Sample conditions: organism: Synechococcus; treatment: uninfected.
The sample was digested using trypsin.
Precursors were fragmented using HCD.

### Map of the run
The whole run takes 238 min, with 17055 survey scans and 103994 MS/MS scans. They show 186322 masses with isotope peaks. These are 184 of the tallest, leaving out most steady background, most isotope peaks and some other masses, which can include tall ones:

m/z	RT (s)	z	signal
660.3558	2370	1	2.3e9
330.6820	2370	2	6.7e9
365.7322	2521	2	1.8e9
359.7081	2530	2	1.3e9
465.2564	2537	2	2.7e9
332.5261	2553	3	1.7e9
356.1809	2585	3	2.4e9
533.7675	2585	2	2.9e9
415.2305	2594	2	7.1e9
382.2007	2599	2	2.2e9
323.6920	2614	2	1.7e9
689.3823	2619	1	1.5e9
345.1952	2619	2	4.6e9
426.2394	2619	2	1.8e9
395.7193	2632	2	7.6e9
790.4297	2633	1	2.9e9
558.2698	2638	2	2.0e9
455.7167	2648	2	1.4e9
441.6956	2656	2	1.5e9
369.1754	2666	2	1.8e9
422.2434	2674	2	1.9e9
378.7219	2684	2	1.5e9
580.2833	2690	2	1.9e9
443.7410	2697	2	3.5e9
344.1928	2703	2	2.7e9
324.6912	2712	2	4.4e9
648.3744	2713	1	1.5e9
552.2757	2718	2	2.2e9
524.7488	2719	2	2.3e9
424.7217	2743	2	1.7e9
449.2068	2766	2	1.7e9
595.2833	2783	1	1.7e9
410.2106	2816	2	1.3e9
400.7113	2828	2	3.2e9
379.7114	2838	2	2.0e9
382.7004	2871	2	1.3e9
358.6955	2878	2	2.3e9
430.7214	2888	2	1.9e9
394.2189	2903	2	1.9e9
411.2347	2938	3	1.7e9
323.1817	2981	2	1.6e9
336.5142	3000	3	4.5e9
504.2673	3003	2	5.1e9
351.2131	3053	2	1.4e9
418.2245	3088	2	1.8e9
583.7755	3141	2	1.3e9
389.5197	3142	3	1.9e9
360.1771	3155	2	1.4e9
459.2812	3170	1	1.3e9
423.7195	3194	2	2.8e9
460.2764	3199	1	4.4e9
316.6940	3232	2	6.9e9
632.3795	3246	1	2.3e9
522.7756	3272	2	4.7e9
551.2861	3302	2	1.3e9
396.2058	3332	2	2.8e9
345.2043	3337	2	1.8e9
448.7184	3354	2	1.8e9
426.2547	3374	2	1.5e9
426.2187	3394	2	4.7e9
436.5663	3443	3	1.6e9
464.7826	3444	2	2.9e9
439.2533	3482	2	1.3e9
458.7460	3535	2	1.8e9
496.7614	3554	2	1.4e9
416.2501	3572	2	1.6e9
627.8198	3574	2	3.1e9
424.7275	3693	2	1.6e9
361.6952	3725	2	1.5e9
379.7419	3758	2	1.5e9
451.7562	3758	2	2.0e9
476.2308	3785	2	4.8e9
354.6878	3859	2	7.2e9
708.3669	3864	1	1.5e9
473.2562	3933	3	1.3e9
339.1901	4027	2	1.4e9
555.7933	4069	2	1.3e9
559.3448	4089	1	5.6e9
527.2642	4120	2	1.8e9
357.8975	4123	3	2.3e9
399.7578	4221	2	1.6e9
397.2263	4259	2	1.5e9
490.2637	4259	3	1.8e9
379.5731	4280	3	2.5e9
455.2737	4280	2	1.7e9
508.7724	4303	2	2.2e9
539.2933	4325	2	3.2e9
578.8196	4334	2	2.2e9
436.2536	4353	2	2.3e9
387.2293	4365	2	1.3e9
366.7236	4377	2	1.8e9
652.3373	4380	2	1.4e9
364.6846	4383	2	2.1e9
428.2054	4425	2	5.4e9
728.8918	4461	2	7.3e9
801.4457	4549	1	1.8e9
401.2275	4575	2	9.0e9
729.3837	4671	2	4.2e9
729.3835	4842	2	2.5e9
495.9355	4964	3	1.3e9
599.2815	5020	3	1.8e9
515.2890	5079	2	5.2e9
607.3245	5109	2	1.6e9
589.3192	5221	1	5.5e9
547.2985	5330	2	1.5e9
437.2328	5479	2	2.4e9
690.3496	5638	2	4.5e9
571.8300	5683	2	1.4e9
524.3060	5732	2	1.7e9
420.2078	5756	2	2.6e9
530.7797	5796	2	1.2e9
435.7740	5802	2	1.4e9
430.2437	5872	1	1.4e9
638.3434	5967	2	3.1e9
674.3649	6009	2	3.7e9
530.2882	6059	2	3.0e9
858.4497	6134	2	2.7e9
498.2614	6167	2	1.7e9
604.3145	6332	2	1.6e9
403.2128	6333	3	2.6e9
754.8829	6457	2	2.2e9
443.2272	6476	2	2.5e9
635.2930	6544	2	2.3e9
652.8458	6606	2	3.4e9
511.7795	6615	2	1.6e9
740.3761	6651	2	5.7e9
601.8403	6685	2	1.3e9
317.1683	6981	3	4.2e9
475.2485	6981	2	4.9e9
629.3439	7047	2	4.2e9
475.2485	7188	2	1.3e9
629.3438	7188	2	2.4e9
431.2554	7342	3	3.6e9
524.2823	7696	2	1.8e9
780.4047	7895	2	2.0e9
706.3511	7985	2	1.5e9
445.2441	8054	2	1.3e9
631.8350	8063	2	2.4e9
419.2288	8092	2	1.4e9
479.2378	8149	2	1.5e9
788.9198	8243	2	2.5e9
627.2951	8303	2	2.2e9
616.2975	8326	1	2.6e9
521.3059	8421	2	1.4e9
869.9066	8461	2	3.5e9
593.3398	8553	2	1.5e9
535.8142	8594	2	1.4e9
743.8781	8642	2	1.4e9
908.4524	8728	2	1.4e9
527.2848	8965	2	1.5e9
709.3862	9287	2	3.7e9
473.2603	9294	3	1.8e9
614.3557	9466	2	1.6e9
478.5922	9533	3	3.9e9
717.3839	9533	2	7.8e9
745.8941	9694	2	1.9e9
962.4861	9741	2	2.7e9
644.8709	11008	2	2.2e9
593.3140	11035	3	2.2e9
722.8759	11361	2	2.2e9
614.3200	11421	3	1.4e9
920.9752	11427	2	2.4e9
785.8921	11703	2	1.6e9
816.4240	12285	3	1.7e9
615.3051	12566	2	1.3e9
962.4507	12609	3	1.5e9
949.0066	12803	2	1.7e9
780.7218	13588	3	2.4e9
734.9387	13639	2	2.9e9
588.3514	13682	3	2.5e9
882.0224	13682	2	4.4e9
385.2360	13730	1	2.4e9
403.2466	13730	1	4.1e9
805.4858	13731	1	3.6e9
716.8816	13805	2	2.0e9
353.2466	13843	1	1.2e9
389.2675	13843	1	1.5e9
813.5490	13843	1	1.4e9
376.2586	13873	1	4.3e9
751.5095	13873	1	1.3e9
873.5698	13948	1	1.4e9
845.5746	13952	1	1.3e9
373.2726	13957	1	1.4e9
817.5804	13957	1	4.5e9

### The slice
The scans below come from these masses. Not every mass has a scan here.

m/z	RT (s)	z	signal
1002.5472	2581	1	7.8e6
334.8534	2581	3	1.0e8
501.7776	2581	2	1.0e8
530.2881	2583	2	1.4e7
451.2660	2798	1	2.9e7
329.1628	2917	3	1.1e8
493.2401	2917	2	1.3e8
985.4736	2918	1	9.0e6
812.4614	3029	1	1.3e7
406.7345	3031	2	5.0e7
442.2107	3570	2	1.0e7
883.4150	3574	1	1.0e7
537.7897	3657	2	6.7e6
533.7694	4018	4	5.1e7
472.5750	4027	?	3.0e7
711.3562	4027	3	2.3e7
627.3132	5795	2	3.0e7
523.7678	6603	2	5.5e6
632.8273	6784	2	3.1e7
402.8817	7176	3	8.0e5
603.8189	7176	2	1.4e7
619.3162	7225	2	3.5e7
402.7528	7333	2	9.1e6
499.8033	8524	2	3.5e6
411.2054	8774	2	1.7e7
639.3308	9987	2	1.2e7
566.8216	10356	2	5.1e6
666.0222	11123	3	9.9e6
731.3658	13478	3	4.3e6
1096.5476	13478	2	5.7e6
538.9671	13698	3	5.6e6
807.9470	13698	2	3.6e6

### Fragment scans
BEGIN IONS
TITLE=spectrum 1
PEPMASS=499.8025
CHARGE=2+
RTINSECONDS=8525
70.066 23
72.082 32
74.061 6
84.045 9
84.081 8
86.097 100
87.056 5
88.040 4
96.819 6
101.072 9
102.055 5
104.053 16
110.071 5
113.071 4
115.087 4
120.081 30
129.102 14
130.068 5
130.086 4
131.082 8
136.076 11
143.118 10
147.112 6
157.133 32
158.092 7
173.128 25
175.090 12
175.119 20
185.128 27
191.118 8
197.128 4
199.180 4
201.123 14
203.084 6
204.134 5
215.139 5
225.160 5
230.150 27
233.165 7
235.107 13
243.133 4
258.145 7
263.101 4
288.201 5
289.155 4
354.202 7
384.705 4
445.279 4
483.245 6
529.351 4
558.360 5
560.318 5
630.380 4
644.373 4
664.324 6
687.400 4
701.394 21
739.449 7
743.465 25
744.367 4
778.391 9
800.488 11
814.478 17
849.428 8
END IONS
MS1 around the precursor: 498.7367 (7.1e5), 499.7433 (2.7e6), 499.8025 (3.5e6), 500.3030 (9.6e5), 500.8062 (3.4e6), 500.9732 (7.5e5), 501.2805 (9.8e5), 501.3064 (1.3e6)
Peak identities: 84.045 [Imm-Q-NH3], 86.097 [Imm-L/I], 88.040 [Imm-D], 101.072 [Imm-Q], 157.133 [a2], 158.092 [y1-NH3], 175.119 [y1], 185.128 [b2], 288.201 [y2], 529.351 [y4], 644.373 [y5], 701.394 [y6], 814.478 [y7]
Proposed sequence: ALLGDQLLR - secure

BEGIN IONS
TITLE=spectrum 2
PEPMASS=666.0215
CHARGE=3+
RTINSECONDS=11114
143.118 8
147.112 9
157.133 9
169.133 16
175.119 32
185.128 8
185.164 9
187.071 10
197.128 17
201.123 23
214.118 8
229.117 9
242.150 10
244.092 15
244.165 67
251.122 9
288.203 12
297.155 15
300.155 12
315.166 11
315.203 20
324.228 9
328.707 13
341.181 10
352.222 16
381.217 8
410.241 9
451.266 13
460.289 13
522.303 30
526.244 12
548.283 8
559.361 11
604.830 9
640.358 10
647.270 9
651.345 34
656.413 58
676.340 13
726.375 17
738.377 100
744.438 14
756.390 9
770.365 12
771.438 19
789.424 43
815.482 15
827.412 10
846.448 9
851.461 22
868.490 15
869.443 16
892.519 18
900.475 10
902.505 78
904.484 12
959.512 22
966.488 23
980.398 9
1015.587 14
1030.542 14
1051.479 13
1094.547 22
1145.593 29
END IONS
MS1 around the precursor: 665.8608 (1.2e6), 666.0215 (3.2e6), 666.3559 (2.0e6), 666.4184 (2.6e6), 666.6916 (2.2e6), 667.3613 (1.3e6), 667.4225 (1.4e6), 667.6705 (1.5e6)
Peak identities: 157.133 [AL-CO internal], 175.119 [y1], 185.128 [AL internal], 187.071 [AD internal], 201.123 [LS internal], 229.117 [DL internal], 242.150 [b3], 244.092 [GAD internal], 288.203 [y2], 300.155 [ADL internal], 451.266 [y3], 522.303 [y4], 548.283 [PHAEL internal], 651.345 [y5], 676.340 [b7], 738.377 [y6], 789.424 [b8], 851.461 [y7], 869.443 [y16-NH3^2], 902.505 [b9], 966.488 [y8], 1094.547 [y10], 1145.593 [b12]
Proposed sequence: GALPHAELIGADLSEAYLR - secure
Looks chimeric with: M[Oxidation]IQEEFADLEDPVLTAR [z=3] - 460.289 [y4], 647.270 [b5], 656.413 [y6], 771.438 [y7], 900.475 [y8], 980.398 [b8]

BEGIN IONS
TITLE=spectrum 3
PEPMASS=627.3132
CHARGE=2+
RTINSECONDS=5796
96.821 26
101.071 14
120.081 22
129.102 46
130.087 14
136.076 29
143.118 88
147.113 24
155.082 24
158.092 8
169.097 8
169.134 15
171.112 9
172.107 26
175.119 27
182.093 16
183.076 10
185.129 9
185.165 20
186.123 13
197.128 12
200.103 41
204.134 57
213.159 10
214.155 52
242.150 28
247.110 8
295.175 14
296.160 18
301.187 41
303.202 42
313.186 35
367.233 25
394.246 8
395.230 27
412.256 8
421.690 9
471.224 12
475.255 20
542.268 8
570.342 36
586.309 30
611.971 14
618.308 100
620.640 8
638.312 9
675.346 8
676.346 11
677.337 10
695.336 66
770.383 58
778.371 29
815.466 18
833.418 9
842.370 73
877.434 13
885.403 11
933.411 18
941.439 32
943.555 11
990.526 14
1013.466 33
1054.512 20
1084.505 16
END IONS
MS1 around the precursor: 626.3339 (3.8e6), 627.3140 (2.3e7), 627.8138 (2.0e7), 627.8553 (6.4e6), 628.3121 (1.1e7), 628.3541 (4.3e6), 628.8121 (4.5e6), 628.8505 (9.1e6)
Peak identities: 101.071 [a1], 129.102 [y1-H2O], 130.087 [y1-NH3], 136.076 [Imm-Y], 147.113 [y1], 172.107 [a2], 182.093 [b2-H2O], 183.076 [b2-NH3], 185.129 [AL internal], 185.165 [LV-CO internal], 186.123 [y2-H2O], 200.103 [b2], 204.134 [y2], 213.159 [LV internal], 247.110 [VM[Oxidation] internal], 295.175 [b3-H2O], 296.160 [b3-NH3], 303.202 [y3], 313.186 [b3], 394.246 [b4-H2O], 395.230 [b4-NH3], 412.256 [b4], 421.690 [y8^2], 471.224 [y9^2], 475.255 [y5], 542.268 [b5-NH3], 618.308 [precursor-H2O^2], 638.312 [y6], 695.336 [y7], 778.371 [y8-CH4SO], 842.370 [y8], 933.411 [b9-H2O], 941.439 [y9], 990.526 [y10-CH4SO], 1054.512 [y10]
Proposed sequence: QALVM[Oxidation]GYGDVGK - secure

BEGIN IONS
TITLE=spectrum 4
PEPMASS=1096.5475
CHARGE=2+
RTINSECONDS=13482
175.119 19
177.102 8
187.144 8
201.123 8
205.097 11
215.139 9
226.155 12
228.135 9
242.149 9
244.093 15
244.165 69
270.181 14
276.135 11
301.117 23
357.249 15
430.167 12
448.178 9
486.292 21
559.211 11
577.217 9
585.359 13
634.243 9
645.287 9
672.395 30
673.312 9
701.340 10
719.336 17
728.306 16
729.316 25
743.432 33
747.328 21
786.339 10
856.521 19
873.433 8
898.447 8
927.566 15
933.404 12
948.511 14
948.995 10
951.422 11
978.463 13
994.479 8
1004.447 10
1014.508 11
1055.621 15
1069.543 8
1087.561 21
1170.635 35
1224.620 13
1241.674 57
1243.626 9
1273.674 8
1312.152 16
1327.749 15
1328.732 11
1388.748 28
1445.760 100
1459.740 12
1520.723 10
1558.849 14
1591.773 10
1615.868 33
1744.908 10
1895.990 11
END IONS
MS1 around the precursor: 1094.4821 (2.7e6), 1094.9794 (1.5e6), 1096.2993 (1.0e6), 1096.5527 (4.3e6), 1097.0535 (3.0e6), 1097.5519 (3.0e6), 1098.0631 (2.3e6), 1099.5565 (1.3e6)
Peak identities: 177.102 [a2], 205.097 [b2], 226.155 [y2-H2O], 228.135 [GLG internal], 244.093 [DQ internal], 244.165 [y2], 276.135 [b3], 357.249 [y3], 430.167 [b5-H2O], 448.178 [b5], 486.292 [y4], 559.211 [b6-H2O], 577.217 [b6], 585.359 [y5], 634.243 [b7], 672.395 [y6], 719.336 [a8], 729.316 [b8-H2O], 743.432 [y7], 747.328 [b8], 786.339 [b9-H2O], 856.521 [y8], 933.404 [b10-H2O], 951.422 [b10], 1004.447 [b11-H2O], 1055.621 [y10], 1170.635 [y11], 1241.674 [y12], 1388.748 [y13], 1445.760 [y14], 1558.849 [y15], 1615.868 [y16], 1744.908 [y17]
Proposed sequence: GFAGDEGLGFADQALASVELPK - secure

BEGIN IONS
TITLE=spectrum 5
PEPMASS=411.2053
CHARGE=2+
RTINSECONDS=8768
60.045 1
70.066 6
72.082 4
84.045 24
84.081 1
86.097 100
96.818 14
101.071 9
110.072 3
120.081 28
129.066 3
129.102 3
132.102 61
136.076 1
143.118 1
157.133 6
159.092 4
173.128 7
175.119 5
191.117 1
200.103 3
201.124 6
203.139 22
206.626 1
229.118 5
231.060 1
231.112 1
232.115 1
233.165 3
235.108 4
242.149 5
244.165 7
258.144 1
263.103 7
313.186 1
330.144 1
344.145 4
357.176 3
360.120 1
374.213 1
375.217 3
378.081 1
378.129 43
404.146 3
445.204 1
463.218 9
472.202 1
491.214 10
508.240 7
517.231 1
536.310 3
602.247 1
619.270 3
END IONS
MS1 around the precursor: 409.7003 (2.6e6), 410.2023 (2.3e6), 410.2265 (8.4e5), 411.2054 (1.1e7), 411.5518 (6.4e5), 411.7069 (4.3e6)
Peak identities: 84.045 [Imm-Q-NH3], 86.097 [Imm-L/I], 101.071 [Imm-Q], 120.081 [Imm-F], 132.102 [y1], 200.103 [QA internal], 201.124 [DL-CO internal], 203.139 [y2], 229.118 [DL internal], 231.060 [DD internal], 235.108 [a2], 242.149 [LQ internal], 263.103 [b2], 313.186 [y3-H2O], 344.145 [DDL internal], 357.176 [DLQ internal], 360.120 [b3-H2O], 378.129 [b3], 463.218 [a4], 472.202 [DDLQ internal], 491.214 [b4], 602.247 [b5-NH3], 619.270 [b5]
Proposed sequence: FDDLQAL - probable

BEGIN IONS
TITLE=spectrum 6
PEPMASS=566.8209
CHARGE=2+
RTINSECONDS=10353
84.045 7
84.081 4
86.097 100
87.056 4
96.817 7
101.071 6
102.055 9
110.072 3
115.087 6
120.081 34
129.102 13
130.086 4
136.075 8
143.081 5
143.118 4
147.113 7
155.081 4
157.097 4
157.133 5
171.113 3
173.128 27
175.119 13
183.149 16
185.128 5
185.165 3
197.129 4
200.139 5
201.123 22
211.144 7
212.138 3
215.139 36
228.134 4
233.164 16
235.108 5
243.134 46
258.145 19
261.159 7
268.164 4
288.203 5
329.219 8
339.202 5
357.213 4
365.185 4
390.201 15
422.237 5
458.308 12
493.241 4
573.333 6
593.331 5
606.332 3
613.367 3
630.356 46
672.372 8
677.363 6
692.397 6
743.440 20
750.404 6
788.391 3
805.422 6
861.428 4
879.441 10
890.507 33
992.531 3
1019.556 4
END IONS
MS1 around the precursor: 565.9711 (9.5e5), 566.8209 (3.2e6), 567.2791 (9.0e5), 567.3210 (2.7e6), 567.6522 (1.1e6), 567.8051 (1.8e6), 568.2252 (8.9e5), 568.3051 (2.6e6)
Peak identities: 84.045 [Imm-E-H2O], 86.097 [Imm-L/I], 102.055 [Imm-E], 120.081 [Imm-F], 143.118 [LG-CO internal], 171.113 [LG internal], 175.119 [y1], 215.139 [a2], 233.164 [FL-CO internal], 243.134 [b2], 261.159 [FL internal], 288.203 [y2], 390.201 [b3], 458.308 [y4], 573.333 [y5], 630.356 [y6], 743.440 [y7], 890.507 [y8], 1019.556 [y9]
Proposed sequence: LEFLGDAVLR - secure

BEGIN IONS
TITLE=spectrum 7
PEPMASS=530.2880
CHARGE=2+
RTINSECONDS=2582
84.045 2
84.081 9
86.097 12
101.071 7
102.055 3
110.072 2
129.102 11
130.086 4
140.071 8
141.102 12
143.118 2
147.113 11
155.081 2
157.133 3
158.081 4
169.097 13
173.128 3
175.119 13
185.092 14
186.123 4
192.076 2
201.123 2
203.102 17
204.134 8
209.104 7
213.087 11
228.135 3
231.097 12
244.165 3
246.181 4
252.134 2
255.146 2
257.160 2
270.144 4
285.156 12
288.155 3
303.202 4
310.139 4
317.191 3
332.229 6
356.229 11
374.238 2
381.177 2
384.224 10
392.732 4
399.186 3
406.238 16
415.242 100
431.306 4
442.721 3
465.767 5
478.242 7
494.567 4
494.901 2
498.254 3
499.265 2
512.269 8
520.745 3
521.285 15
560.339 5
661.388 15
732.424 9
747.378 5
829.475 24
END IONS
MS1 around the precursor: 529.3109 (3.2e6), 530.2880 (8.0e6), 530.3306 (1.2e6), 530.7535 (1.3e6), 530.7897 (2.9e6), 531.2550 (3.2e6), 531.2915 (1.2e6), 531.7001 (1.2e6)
Peak identities: 84.045 [Imm-E-H2O], 84.081 [Imm-K-NH3], 102.055 [a1], 129.102 [y1-H2O], 130.086 [y1-NH3], 141.102 [PA-CO internal], 147.113 [y1], 169.097 [PA internal], 203.102 [a2], 213.087 [b2-H2O], 231.097 [b2], 252.134 [TPA-H2O internal], 270.144 [TPA internal], 310.139 [b3-H2O], 332.229 [y2], 381.177 [b4-H2O], 399.186 [b4], 406.238 [y7-H2O^2], 415.242 [y7^2], 465.767 [y8^2], 498.254 [PATEV internal], 521.285 [precursor-H2O^2], 560.339 [y4], 661.388 [y5], 732.424 [y6], 829.475 [y7]
Proposed sequence: ETPATEVK[Carbamidomethyl]K - favoured

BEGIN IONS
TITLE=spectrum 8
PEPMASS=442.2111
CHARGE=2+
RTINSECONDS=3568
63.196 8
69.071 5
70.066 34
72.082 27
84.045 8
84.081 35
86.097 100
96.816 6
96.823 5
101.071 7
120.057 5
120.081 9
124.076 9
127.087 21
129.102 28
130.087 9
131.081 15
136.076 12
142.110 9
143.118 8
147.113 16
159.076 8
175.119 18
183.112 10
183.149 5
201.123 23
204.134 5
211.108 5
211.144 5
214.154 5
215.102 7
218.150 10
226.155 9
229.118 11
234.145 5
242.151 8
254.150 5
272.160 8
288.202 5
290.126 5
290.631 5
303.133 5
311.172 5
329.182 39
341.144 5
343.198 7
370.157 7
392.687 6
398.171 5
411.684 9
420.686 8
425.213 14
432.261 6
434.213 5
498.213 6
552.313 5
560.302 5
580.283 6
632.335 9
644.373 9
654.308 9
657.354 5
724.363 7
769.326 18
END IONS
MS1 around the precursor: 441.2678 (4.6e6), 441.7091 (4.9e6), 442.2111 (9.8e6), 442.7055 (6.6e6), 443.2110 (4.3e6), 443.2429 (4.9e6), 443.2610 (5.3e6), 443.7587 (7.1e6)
Peak identities: 70.066 [Imm-P], 72.082 [Imm-V], 84.045 [a1], 84.081 [Imm-K-NH3], 101.071 [Imm-Q], 129.102 [y1-H2O], 130.087 [y1-NH3], 147.113 [y1], 201.123 [y2-NH3], 218.150 [y2], 329.182 [y6^2], 341.144 [PEN internal], 560.302 [y5], 657.354 [y6]
Proposed sequence: [Gln->pyro-Glu]-QDPENVAK - secure

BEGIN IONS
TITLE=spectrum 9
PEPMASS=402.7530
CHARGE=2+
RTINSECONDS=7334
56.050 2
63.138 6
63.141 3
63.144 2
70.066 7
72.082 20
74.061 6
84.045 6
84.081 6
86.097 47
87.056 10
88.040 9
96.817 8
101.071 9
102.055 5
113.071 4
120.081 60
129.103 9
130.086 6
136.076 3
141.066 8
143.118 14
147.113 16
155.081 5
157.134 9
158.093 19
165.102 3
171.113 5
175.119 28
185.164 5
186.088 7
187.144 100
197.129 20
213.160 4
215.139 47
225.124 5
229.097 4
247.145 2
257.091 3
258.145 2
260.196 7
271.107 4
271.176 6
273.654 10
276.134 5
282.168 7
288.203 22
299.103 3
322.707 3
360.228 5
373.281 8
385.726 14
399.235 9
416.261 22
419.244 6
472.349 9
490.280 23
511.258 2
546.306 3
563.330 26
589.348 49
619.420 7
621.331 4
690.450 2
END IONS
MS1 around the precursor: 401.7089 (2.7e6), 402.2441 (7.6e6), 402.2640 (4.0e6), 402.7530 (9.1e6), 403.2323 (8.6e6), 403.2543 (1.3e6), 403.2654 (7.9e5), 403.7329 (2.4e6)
Peak identities: 72.082 [Imm-V], 84.081 [Imm-K-NH3], 86.097 [Imm-L/I], 87.056 [a1], 120.081 [Imm-F], 129.103 [y1-H2O], 130.086 [y1-NH3], 147.113 [y1], 158.093 [a2], 186.088 [b2], 260.196 [y2], 360.228 [FVL internal], 373.281 [y3], 472.349 [y4], 619.420 [y5], 690.450 [y6]
Proposed sequence: NAFVLIK - probable

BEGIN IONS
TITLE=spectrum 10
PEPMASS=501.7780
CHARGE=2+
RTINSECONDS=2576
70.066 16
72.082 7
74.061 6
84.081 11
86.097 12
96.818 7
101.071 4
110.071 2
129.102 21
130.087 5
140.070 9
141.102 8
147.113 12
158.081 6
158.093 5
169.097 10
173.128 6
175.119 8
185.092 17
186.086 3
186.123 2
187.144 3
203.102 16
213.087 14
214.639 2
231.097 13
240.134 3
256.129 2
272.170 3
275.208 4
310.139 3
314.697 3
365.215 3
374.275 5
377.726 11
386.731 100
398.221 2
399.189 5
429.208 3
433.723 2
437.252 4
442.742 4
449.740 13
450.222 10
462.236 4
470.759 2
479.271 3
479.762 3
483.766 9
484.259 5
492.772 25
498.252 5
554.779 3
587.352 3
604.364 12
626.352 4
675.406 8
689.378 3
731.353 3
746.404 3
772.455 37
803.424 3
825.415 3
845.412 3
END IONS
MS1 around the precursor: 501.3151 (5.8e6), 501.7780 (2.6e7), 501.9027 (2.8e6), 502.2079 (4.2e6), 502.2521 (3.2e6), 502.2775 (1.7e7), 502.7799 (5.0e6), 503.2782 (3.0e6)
Peak identities: 70.066 [Imm-P], 72.082 [Imm-V], 74.061 [Imm-T], 84.081 [Imm-K-NH3], 129.102 [y1-H2O], 130.087 [y1-NH3], 141.102 [PA-CO internal], 147.113 [y1], 169.097 [PA internal], 203.102 [a2], 213.087 [b2-H2O], 231.097 [b2], 275.208 [y2], 310.139 [b3-H2O], 374.275 [y3], 377.726 [y7-H2O^2], 386.731 [y7^2], 399.189 [b4], 437.252 [y8^2], 492.772 [precursor-H2O^2], 498.252 [PATEV internal], 604.364 [y5], 626.352 [PATEVK internal], 675.406 [y6], 772.455 [y7]
Proposed sequence: ETPATEVKK - secure

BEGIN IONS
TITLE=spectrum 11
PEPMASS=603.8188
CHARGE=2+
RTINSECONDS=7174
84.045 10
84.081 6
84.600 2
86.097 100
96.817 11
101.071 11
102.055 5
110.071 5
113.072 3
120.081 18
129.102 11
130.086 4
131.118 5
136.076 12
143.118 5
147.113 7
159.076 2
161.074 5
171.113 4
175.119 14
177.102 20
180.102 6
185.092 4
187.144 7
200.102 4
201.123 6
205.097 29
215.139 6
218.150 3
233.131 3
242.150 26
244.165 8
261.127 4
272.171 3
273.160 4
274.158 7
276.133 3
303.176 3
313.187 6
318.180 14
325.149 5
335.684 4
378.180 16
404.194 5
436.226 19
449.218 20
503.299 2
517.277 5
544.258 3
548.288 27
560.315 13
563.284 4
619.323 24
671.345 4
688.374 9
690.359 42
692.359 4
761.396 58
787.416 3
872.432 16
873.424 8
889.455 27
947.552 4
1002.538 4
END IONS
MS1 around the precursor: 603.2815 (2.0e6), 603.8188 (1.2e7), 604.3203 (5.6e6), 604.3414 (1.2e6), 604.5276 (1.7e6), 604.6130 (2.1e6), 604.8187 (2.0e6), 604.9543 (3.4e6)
Peak identities: 84.045 [Imm-Q-NH3], 84.081 [Imm-K-NH3], 86.097 [Imm-L/I], 101.071 [Imm-Q], 120.081 [Imm-F], 129.102 [y1-H2O], 130.086 [y1-NH3], 143.118 [AV-CO internal], 147.113 [y1], 171.113 [AV internal], 177.102 [a2], 200.102 [QA internal], 201.123 [y2-NH3], 205.097 [b2], 218.150 [y2], 242.150 [IQ internal], 313.187 [IQA internal], 318.180 [b3], 378.180 [y3], 449.218 [y4], 517.277 [b5], 548.288 [y5], 619.323 [y6], 690.359 [y7], 761.396 [y8], 872.432 [y9-NH3], 889.455 [y9], 1002.538 [y10]
Proposed sequence: GFIQAAAVAC[Carbamidomethyl]AK - secure

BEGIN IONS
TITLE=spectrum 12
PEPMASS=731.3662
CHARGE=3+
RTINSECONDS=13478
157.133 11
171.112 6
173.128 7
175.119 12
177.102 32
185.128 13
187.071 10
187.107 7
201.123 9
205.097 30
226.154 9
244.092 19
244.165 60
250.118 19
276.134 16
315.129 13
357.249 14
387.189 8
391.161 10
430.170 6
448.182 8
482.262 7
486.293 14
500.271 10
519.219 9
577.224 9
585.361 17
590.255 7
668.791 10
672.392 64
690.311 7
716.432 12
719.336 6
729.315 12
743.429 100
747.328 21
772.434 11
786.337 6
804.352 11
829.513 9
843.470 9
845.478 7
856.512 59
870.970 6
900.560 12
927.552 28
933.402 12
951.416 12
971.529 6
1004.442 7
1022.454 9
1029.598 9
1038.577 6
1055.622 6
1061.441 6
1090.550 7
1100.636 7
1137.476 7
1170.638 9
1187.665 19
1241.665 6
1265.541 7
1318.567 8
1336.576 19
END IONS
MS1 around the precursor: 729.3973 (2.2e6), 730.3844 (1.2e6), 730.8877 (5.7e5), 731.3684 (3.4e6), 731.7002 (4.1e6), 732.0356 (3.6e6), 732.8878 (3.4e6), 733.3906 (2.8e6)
Same neutral mass as scan 4, in a different charge state and at about the same time. Shared peaks include scan 4's y3, y4, y5, y6, y7, y8, y11 and y12.
Peak identities: 157.133 [AL-CO internal], 171.112 [GL internal], 177.102 [a2], 185.128 [AL internal], 187.071 [EG internal], 187.107 [SV internal], 205.097 [b2], 226.154 [y2-H2O], 244.092 [DQ internal], 244.165 [y2], 276.134 [b3], 315.129 [ADQ internal], 357.249 [y3], 387.189 [ASVE internal], 391.161 [FAGD internal], 430.170 [b5-H2O], 448.182 [b5], 486.293 [y4], 577.224 [b6], 585.361 [y5], 672.392 [y6], 719.336 [a8], 729.315 [b8-H2O], 743.429 [y7], 747.328 [b8], 786.337 [b9-H2O], 804.352 [b9], 856.512 [y8], 927.552 [y9], 933.402 [b10-H2O], 951.416 [b10], 1004.442 [b11-H2O], 1022.454 [b11], 1038.577 [y10-NH3], 1137.476 [b12], 1170.638 [y11], 1241.665 [y12], 1265.541 [b13], 1318.567 [b14-H2O], 1336.576 [b14]
Proposed sequence: GFAGDEGLGFADQALASVELPK - secure

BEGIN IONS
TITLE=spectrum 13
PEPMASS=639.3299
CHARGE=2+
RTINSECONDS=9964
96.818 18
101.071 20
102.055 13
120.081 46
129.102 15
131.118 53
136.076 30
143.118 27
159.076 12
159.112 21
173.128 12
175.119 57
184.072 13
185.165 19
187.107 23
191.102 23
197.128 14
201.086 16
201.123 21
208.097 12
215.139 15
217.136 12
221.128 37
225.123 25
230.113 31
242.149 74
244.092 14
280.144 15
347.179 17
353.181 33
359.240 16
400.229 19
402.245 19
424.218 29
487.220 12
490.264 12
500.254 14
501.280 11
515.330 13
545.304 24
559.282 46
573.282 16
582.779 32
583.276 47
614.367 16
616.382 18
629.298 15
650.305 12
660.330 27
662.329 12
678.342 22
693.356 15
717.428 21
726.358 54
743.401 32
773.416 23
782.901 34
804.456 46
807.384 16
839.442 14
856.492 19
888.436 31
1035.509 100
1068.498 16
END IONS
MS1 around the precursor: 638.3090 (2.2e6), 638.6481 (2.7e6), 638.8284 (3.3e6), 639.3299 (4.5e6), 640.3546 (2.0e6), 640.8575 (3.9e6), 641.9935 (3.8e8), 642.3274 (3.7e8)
Peak identities: 101.071 [Imm-Q], 120.081 [Imm-F], 175.119 [y1], 225.123 [b2-NH3], 242.149 [b2], 359.240 [y3], 487.220 [b4-NH3], 545.304 [y5], 573.282 [y10-H2O^2], 660.330 [y6], 773.416 [y7], 888.436 [y8], 1035.509 [y9]
Proposed sequence: LQFDLDADAIR selected as M+1 - secure

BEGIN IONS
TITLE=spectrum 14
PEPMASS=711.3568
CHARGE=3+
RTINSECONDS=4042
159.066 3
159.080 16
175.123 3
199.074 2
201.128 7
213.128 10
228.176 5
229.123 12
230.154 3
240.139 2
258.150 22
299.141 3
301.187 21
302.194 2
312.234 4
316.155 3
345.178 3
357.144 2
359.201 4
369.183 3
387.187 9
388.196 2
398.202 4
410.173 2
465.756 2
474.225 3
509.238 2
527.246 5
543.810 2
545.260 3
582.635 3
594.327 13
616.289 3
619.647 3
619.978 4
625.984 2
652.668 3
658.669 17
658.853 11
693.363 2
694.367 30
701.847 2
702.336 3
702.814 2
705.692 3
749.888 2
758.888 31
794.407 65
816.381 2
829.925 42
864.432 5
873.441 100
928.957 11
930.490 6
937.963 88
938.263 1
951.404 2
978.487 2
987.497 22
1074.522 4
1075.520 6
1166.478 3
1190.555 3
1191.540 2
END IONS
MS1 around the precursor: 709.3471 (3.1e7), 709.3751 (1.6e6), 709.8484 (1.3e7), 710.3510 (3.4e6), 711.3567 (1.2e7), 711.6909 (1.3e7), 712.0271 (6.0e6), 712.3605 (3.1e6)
Peak identities: 230.154 [a3], 240.139 [b3-H2O], 258.150 [b3], 359.201 [y3], 369.183 [b4-H2O], 387.187 [b4], 465.756 [y9^2], 474.225 [b5], 527.246 [b6-H2O], 543.810 [y10^2], 545.260 [b6], 594.327 [y11^2], 616.289 [b7], 658.669 [y19^3], 658.853 [y12^2], 694.367 [y13^2], 705.692 [precursor-NH3^3], 749.888 [y14-H2O^2], 758.888 [y14^2], 794.407 [y15^2], 816.381 [b9], 829.925 [y16^2], 864.432 [y17-H2O^2], 873.441 [y17^2], 928.957 [y18-H2O^2], 930.490 [y9], 937.963 [y18^2], 978.487 [y19-H2O^2], 987.497 [y19^2]
Proposed sequence: SAVESAAEAETRPSTSAKPSR - secure

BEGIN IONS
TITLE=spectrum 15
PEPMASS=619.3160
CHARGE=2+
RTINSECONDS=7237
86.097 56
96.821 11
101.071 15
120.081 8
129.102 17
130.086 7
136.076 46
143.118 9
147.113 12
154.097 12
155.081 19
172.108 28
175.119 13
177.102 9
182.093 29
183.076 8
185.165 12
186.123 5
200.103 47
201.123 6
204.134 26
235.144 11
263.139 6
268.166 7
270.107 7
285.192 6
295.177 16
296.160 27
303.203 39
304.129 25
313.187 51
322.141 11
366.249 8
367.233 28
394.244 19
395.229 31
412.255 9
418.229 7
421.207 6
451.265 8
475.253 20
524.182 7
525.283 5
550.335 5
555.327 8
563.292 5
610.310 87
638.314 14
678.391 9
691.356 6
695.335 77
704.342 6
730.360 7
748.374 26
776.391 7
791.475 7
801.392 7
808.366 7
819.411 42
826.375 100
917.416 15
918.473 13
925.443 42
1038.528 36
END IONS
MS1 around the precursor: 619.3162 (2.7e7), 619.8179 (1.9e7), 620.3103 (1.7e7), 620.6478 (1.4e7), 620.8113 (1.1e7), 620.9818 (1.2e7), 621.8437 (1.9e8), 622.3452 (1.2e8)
Against scan 3, this peptide measures about 15.99 Da lighter. The peaks in common include that scan's b3, b4, y1, y2, y3, y5, y6 and y7. Moved by the same mass: scan 3's y8 to 826.375, y9 to 925.443, y10 to 1038.528.
Peak identities: 86.097 [Imm-L/I], 101.071 [a1], 129.102 [y1-H2O], 130.086 [y1-NH3], 136.076 [Imm-Y], 147.113 [y1], 172.108 [a2], 182.093 [b2-H2O], 183.076 [b2-NH3], 186.123 [y2-H2O], 200.103 [b2], 204.134 [y2], 285.192 [a3], 295.177 [b3-H2O], 296.160 [b3-NH3], 303.203 [y3], 313.187 [b3], 394.244 [b4-H2O], 395.229 [b4-NH3], 412.255 [b4], 418.229 [y4], 475.253 [y5], 525.283 [b5-H2O], 610.310 [precursor-H2O^2], 638.314 [y6], 695.335 [y7], 808.366 [y8-H2O], 826.375 [y8], 917.416 [b9-H2O], 925.443 [y9], 1038.528 [y10]
Proposed sequence: QALVMGYGDVGK - secure

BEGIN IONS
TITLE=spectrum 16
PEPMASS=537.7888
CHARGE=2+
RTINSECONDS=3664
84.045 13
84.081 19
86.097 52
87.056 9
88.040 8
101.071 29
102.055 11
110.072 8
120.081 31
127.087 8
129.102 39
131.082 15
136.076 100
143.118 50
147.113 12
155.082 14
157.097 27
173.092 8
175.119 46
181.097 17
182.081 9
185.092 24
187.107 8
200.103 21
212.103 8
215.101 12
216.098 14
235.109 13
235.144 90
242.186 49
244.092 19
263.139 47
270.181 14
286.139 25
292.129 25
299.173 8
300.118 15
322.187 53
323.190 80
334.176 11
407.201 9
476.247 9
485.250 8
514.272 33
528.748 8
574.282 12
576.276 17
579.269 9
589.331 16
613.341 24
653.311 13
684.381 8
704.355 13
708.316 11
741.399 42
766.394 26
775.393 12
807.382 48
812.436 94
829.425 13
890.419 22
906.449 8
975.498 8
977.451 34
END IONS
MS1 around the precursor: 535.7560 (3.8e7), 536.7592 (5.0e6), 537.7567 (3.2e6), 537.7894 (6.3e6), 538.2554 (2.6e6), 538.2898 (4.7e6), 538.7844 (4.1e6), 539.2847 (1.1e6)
Peak identities: 84.045 [Imm-Q-NH3], 101.071 [Imm-Q], 136.076 [Imm-Y], 175.119 [y1], 200.103 [AGA internal], 235.144 [a2], 263.139 [b2], 292.129 [YAG internal], 299.173 [AGAV internal], 334.176 [b3], 514.272 [y5], 613.341 [y6], 684.381 [y7], 741.399 [y8], 812.436 [y9], 975.498 [y10]
Proposed sequence: VYAGAVGQGPR - secure

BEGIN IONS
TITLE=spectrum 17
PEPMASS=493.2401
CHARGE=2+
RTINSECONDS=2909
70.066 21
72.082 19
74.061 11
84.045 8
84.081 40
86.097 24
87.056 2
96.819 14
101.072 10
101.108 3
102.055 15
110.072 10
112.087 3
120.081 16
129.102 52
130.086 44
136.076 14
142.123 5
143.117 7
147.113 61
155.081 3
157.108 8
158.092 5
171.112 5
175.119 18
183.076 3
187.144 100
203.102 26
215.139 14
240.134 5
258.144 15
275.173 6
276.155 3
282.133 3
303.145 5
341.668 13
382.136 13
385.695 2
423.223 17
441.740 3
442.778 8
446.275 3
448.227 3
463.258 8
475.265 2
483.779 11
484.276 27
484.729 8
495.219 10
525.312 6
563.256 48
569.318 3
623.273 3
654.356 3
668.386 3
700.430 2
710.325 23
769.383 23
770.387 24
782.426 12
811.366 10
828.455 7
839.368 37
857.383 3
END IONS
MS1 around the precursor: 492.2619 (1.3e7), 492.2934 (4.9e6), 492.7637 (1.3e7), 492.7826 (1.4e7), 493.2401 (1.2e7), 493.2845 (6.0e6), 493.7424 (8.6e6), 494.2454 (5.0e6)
Peak identities: 84.045 [Imm-E-H2O], 84.081 [Imm-K-NH3], 101.072 [Imm-Q], 101.108 [Imm-K], 102.055 [Imm-E], 112.087 [Imm-R-NH3], 120.081 [Imm-F], 129.102 [y1-H2O], 130.086 [y1-NH3], 136.076 [Imm-Y], 147.113 [y1], 258.144 [y2-H2O], 276.155 [y2], 282.133 [b4^2], 303.145 [b2-NH3], 423.223 [y3], 448.227 [b3], 484.729 [precursor-NH3^2], 563.256 [b4], 710.325 [b5], 839.368 [b6]
Proposed sequence: YRQDFEK - probable

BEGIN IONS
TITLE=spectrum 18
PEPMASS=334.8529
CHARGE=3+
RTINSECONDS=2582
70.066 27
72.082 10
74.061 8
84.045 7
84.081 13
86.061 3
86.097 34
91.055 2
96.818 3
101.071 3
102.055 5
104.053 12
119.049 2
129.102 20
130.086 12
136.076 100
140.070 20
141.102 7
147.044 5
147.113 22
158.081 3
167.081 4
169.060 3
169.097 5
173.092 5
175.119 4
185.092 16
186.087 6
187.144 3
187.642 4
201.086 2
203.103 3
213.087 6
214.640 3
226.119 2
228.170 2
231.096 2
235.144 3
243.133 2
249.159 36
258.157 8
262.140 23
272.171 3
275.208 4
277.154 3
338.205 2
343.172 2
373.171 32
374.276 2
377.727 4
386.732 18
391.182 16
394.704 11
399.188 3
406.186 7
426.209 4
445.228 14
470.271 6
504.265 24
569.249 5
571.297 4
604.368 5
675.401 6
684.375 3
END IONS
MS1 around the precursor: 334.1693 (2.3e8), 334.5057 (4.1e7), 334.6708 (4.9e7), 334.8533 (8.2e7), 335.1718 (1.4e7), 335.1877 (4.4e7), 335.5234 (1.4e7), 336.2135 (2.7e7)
The same neutral mass as scan 10, in a different charge state and at about the same time. Recurring here: scan 10's b2, b4, y1, y2, y3, y5, y6 and y7^2.
Peak identities: 70.066 [Imm-P], 72.082 [Imm-V], 74.061 [y1^2], 84.045 [Imm-E-H2O], 84.081 [Imm-K-NH3], 102.055 [a1], 129.102 [y1-H2O], 130.086 [y1-NH3], 147.113 [y1], 187.642 [y3^2], 203.103 [a2], 213.087 [b2-H2O], 231.096 [b2], 258.157 [y7^3], 275.208 [y2], 338.205 [y6^2], 374.276 [y3], 377.727 [y7-H2O^2], 386.732 [y7^2], 399.188 [b4], 604.368 [y5], 675.401 [y6]
Proposed sequence: ETPATEVKK - secure

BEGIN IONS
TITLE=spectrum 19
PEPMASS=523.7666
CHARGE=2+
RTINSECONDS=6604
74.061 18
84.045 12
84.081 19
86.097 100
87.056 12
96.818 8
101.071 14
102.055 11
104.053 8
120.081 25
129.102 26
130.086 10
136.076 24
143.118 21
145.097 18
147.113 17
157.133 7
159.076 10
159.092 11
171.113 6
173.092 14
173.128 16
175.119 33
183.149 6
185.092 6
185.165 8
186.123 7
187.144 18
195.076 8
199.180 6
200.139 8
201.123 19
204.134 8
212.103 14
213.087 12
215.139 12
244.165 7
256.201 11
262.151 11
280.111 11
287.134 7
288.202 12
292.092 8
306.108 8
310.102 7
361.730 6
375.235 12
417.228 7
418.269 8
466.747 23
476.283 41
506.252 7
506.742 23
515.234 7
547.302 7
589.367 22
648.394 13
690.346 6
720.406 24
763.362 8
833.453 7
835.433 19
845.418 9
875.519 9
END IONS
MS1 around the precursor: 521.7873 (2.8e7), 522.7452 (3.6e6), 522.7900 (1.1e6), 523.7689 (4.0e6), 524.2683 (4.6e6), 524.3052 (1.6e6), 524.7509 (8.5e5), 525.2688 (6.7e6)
Peak identities: 74.061 [Imm-T], 86.097 [Imm-L/I], 87.056 [a1], 104.053 [Imm-M], 175.119 [y1], 195.076 [b2-NH3], 212.103 [b2], 262.151 [y2], 310.102 [b3-NH3], 375.235 [y3], 466.747 [y8^2], 476.283 [y4], 589.367 [y5], 720.406 [y6], 835.433 [y7]
Proposed sequence: NPDMLTLSR - secure

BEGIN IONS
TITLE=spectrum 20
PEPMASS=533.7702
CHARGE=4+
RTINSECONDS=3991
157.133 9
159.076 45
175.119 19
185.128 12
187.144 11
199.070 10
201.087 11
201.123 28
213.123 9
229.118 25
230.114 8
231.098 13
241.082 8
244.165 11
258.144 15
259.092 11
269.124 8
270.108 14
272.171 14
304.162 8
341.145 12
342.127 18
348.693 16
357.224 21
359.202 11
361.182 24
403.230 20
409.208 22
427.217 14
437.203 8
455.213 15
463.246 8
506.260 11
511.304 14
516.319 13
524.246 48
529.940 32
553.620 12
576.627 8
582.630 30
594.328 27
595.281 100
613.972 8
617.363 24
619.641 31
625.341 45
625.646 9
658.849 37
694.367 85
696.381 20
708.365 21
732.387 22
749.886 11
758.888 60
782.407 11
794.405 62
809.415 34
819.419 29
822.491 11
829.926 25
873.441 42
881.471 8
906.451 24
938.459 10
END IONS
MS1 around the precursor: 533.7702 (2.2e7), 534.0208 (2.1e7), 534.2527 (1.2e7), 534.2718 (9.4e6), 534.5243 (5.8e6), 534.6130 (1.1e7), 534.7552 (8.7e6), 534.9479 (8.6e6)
The same neutral mass as scan 14, at another charge. Shared peaks include that scan's y3, y11^2, y12^2, y13^2, y14^2, y15^2, y16^2 and y17^2.
Peak identities: 159.076 [b2], 175.119 [y1], 230.114 [SAA internal], 258.144 [b3], 359.202 [y3], 463.246 [y13^3], 506.260 [y14^3], 529.940 [y15^3], 553.620 [y16^3], 582.630 [y17^3], 594.328 [y11^2], 625.646 [y18^3], 658.849 [y12^2], 694.367 [y13^2], 749.886 [y14-H2O^2], 758.888 [y14^2], 794.405 [y15^2], 829.926 [y16^2], 873.441 [y17^2]
Proposed sequence: SAVESAAEAETRPSTSAKPSR - secure

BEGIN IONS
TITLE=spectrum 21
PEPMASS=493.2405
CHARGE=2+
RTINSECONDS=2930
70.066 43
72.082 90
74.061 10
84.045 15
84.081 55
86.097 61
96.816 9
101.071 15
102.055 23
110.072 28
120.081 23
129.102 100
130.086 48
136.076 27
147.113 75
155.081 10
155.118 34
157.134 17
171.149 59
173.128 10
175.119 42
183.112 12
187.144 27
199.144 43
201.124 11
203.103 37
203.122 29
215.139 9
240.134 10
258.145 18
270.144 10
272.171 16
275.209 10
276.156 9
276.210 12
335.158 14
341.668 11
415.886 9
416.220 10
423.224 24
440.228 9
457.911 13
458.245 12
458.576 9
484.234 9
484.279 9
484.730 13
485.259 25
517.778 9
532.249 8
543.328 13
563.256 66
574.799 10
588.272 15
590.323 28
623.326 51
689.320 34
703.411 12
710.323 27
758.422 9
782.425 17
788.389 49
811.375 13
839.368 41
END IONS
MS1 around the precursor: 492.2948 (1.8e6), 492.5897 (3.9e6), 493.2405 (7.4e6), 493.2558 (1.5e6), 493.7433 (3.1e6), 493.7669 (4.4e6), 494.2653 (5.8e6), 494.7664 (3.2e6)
The same precursor as scan 17 and at about the same time. Recurring here: that scan's b4, b5, b6, y1, y2 and y3.
Peak identities: 84.045 [Imm-E-H2O], 84.081 [Imm-K-NH3], 101.071 [Imm-Q], 102.055 [Imm-E], 120.081 [Imm-F], 129.102 [y1-H2O], 130.086 [y1-NH3], 136.076 [Imm-Y], 147.113 [y1], 258.145 [y2-H2O], 276.156 [y2], 423.224 [y3], 484.234 [precursor-H2O^2], 484.730 [precursor-NH3^2], 563.256 [b4], 710.323 [b5], 811.375 [a6], 839.368 [b6]
Proposed sequence: YRQDFEK - probable

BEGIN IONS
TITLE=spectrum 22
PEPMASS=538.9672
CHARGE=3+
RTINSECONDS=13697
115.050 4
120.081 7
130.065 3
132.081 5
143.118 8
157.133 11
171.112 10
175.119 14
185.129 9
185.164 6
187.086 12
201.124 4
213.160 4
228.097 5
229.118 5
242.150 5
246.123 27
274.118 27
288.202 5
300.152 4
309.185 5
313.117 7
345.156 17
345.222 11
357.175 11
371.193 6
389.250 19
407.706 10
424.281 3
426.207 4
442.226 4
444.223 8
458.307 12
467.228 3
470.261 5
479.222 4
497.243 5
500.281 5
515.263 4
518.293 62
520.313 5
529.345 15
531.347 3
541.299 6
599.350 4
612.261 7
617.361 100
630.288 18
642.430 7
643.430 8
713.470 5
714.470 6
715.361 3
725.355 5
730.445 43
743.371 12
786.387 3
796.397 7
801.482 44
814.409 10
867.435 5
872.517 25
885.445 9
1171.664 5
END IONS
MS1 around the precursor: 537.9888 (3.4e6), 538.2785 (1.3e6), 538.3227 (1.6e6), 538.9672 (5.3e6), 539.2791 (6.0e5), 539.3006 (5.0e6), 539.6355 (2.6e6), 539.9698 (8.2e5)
Peak identities: 143.118 [AV-CO internal], 157.133 [IA-CO internal], 171.112 [AV internal], 175.119 [y1], 185.129 [IA internal], 185.164 [IV-CO internal], 201.124 [DI-CO internal], 213.160 [IV internal], 229.118 [DI internal], 246.123 [a2], 274.118 [b2], 288.202 [y2], 300.152 [ADI internal], 309.185 [y5^2], 345.156 [b3], 357.175 [AVAD internal], 371.193 [ADIA internal], 389.250 [y3], 444.223 [b4], 500.281 [y4-H2O], 515.263 [b5], 518.293 [y4], 599.350 [y5-H2O], 617.361 [y5], 630.288 [b6], 725.355 [b7-H2O], 730.445 [y6], 743.371 [b7], 796.397 [b8-H2O], 801.482 [y7], 814.409 [b8], 867.435 [b9-H2O], 872.517 [y8], 885.445 [b9], 1171.664 [y11]
Proposed sequence: SWAVADIAAIVETLR - secure
Looks chimeric with: IQTLLEEAALALGLR [z=3] - 242.150 [b2], 345.222 [y3], 458.307 [y4], 529.345 [y5], 642.430 [y6], 713.470 [y7]

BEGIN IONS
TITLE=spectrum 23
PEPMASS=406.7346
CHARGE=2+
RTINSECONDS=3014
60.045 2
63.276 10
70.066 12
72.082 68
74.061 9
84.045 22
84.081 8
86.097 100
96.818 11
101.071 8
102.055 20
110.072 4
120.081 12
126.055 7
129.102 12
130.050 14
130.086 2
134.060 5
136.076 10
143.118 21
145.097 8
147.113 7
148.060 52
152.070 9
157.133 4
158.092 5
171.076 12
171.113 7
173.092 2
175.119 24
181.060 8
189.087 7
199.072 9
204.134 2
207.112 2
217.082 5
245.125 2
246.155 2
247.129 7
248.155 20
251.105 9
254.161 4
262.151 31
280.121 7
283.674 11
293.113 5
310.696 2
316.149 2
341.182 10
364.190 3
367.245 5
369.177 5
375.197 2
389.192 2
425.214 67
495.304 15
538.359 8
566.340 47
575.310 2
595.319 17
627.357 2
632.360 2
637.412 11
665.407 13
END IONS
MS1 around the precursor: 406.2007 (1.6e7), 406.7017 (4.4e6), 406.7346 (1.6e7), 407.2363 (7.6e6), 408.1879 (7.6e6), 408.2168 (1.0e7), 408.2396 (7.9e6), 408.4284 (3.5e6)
Peak identities: 70.066 [Imm-P], 72.082 [Imm-V], 84.045 [Imm-E-H2O], 86.097 [Imm-L/I], 101.071 [Imm-Q], 102.055 [Imm-E], 130.050 [y1-H2O], 143.118 [AV-CO internal], 148.060 [y1], 171.113 [AV internal], 247.129 [y2], 248.155 [b4^2], 254.161 [b2], 283.674 [b5^2], 367.245 [b3], 495.304 [b4], 566.340 [b5], 637.412 [a6], 665.407 [b6]
Proposed sequence: RPIQAVE - probable

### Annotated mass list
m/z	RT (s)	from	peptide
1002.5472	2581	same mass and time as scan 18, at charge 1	ETPATEVKK
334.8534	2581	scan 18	ETPATEVKK
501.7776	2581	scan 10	ETPATEVKK
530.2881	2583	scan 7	ETPATEVK[Carbamidomethyl]K (uncertain)
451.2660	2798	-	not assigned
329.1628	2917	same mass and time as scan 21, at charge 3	YRQDFEK
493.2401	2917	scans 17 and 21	YRQDFEK
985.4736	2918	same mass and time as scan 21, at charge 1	YRQDFEK
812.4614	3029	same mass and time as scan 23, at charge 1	RPIQAVE
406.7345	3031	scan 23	RPIQAVE
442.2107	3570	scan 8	[Gln->pyro-Glu]-QDPENVAK
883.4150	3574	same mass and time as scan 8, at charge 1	[Gln->pyro-Glu]-QDPENVAK
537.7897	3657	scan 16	VYAGAVGQGPR
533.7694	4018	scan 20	SAVESAAEAETRPSTSAKPSR
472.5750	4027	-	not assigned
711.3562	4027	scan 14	SAVESAAEAETRPSTSAKPSR
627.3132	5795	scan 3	QALVM[Oxidation]GYGDVGK
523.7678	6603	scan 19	NPDMLTLSR
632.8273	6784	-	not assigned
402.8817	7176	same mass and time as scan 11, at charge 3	GFIQAAAVAC[Carbamidomethyl]AK
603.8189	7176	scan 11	GFIQAAAVAC[Carbamidomethyl]AK
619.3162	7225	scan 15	QALVMGYGDVGK
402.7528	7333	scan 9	NAFVLIK
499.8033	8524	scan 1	ALLGDQLLR
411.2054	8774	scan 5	FDDLQAL
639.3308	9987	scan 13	LQFDLDADAIR selected as M+1
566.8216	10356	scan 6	LEFLGDAVLR
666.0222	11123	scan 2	GALPHAELIGADLSEAYLR
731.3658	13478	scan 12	GFAGDEGLGFADQALASVELPK
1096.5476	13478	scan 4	GFAGDEGLGFADQALASVELPK
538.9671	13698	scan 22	SWAVADIAAIVETLR
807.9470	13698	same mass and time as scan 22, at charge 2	SWAVADIAAIVETLR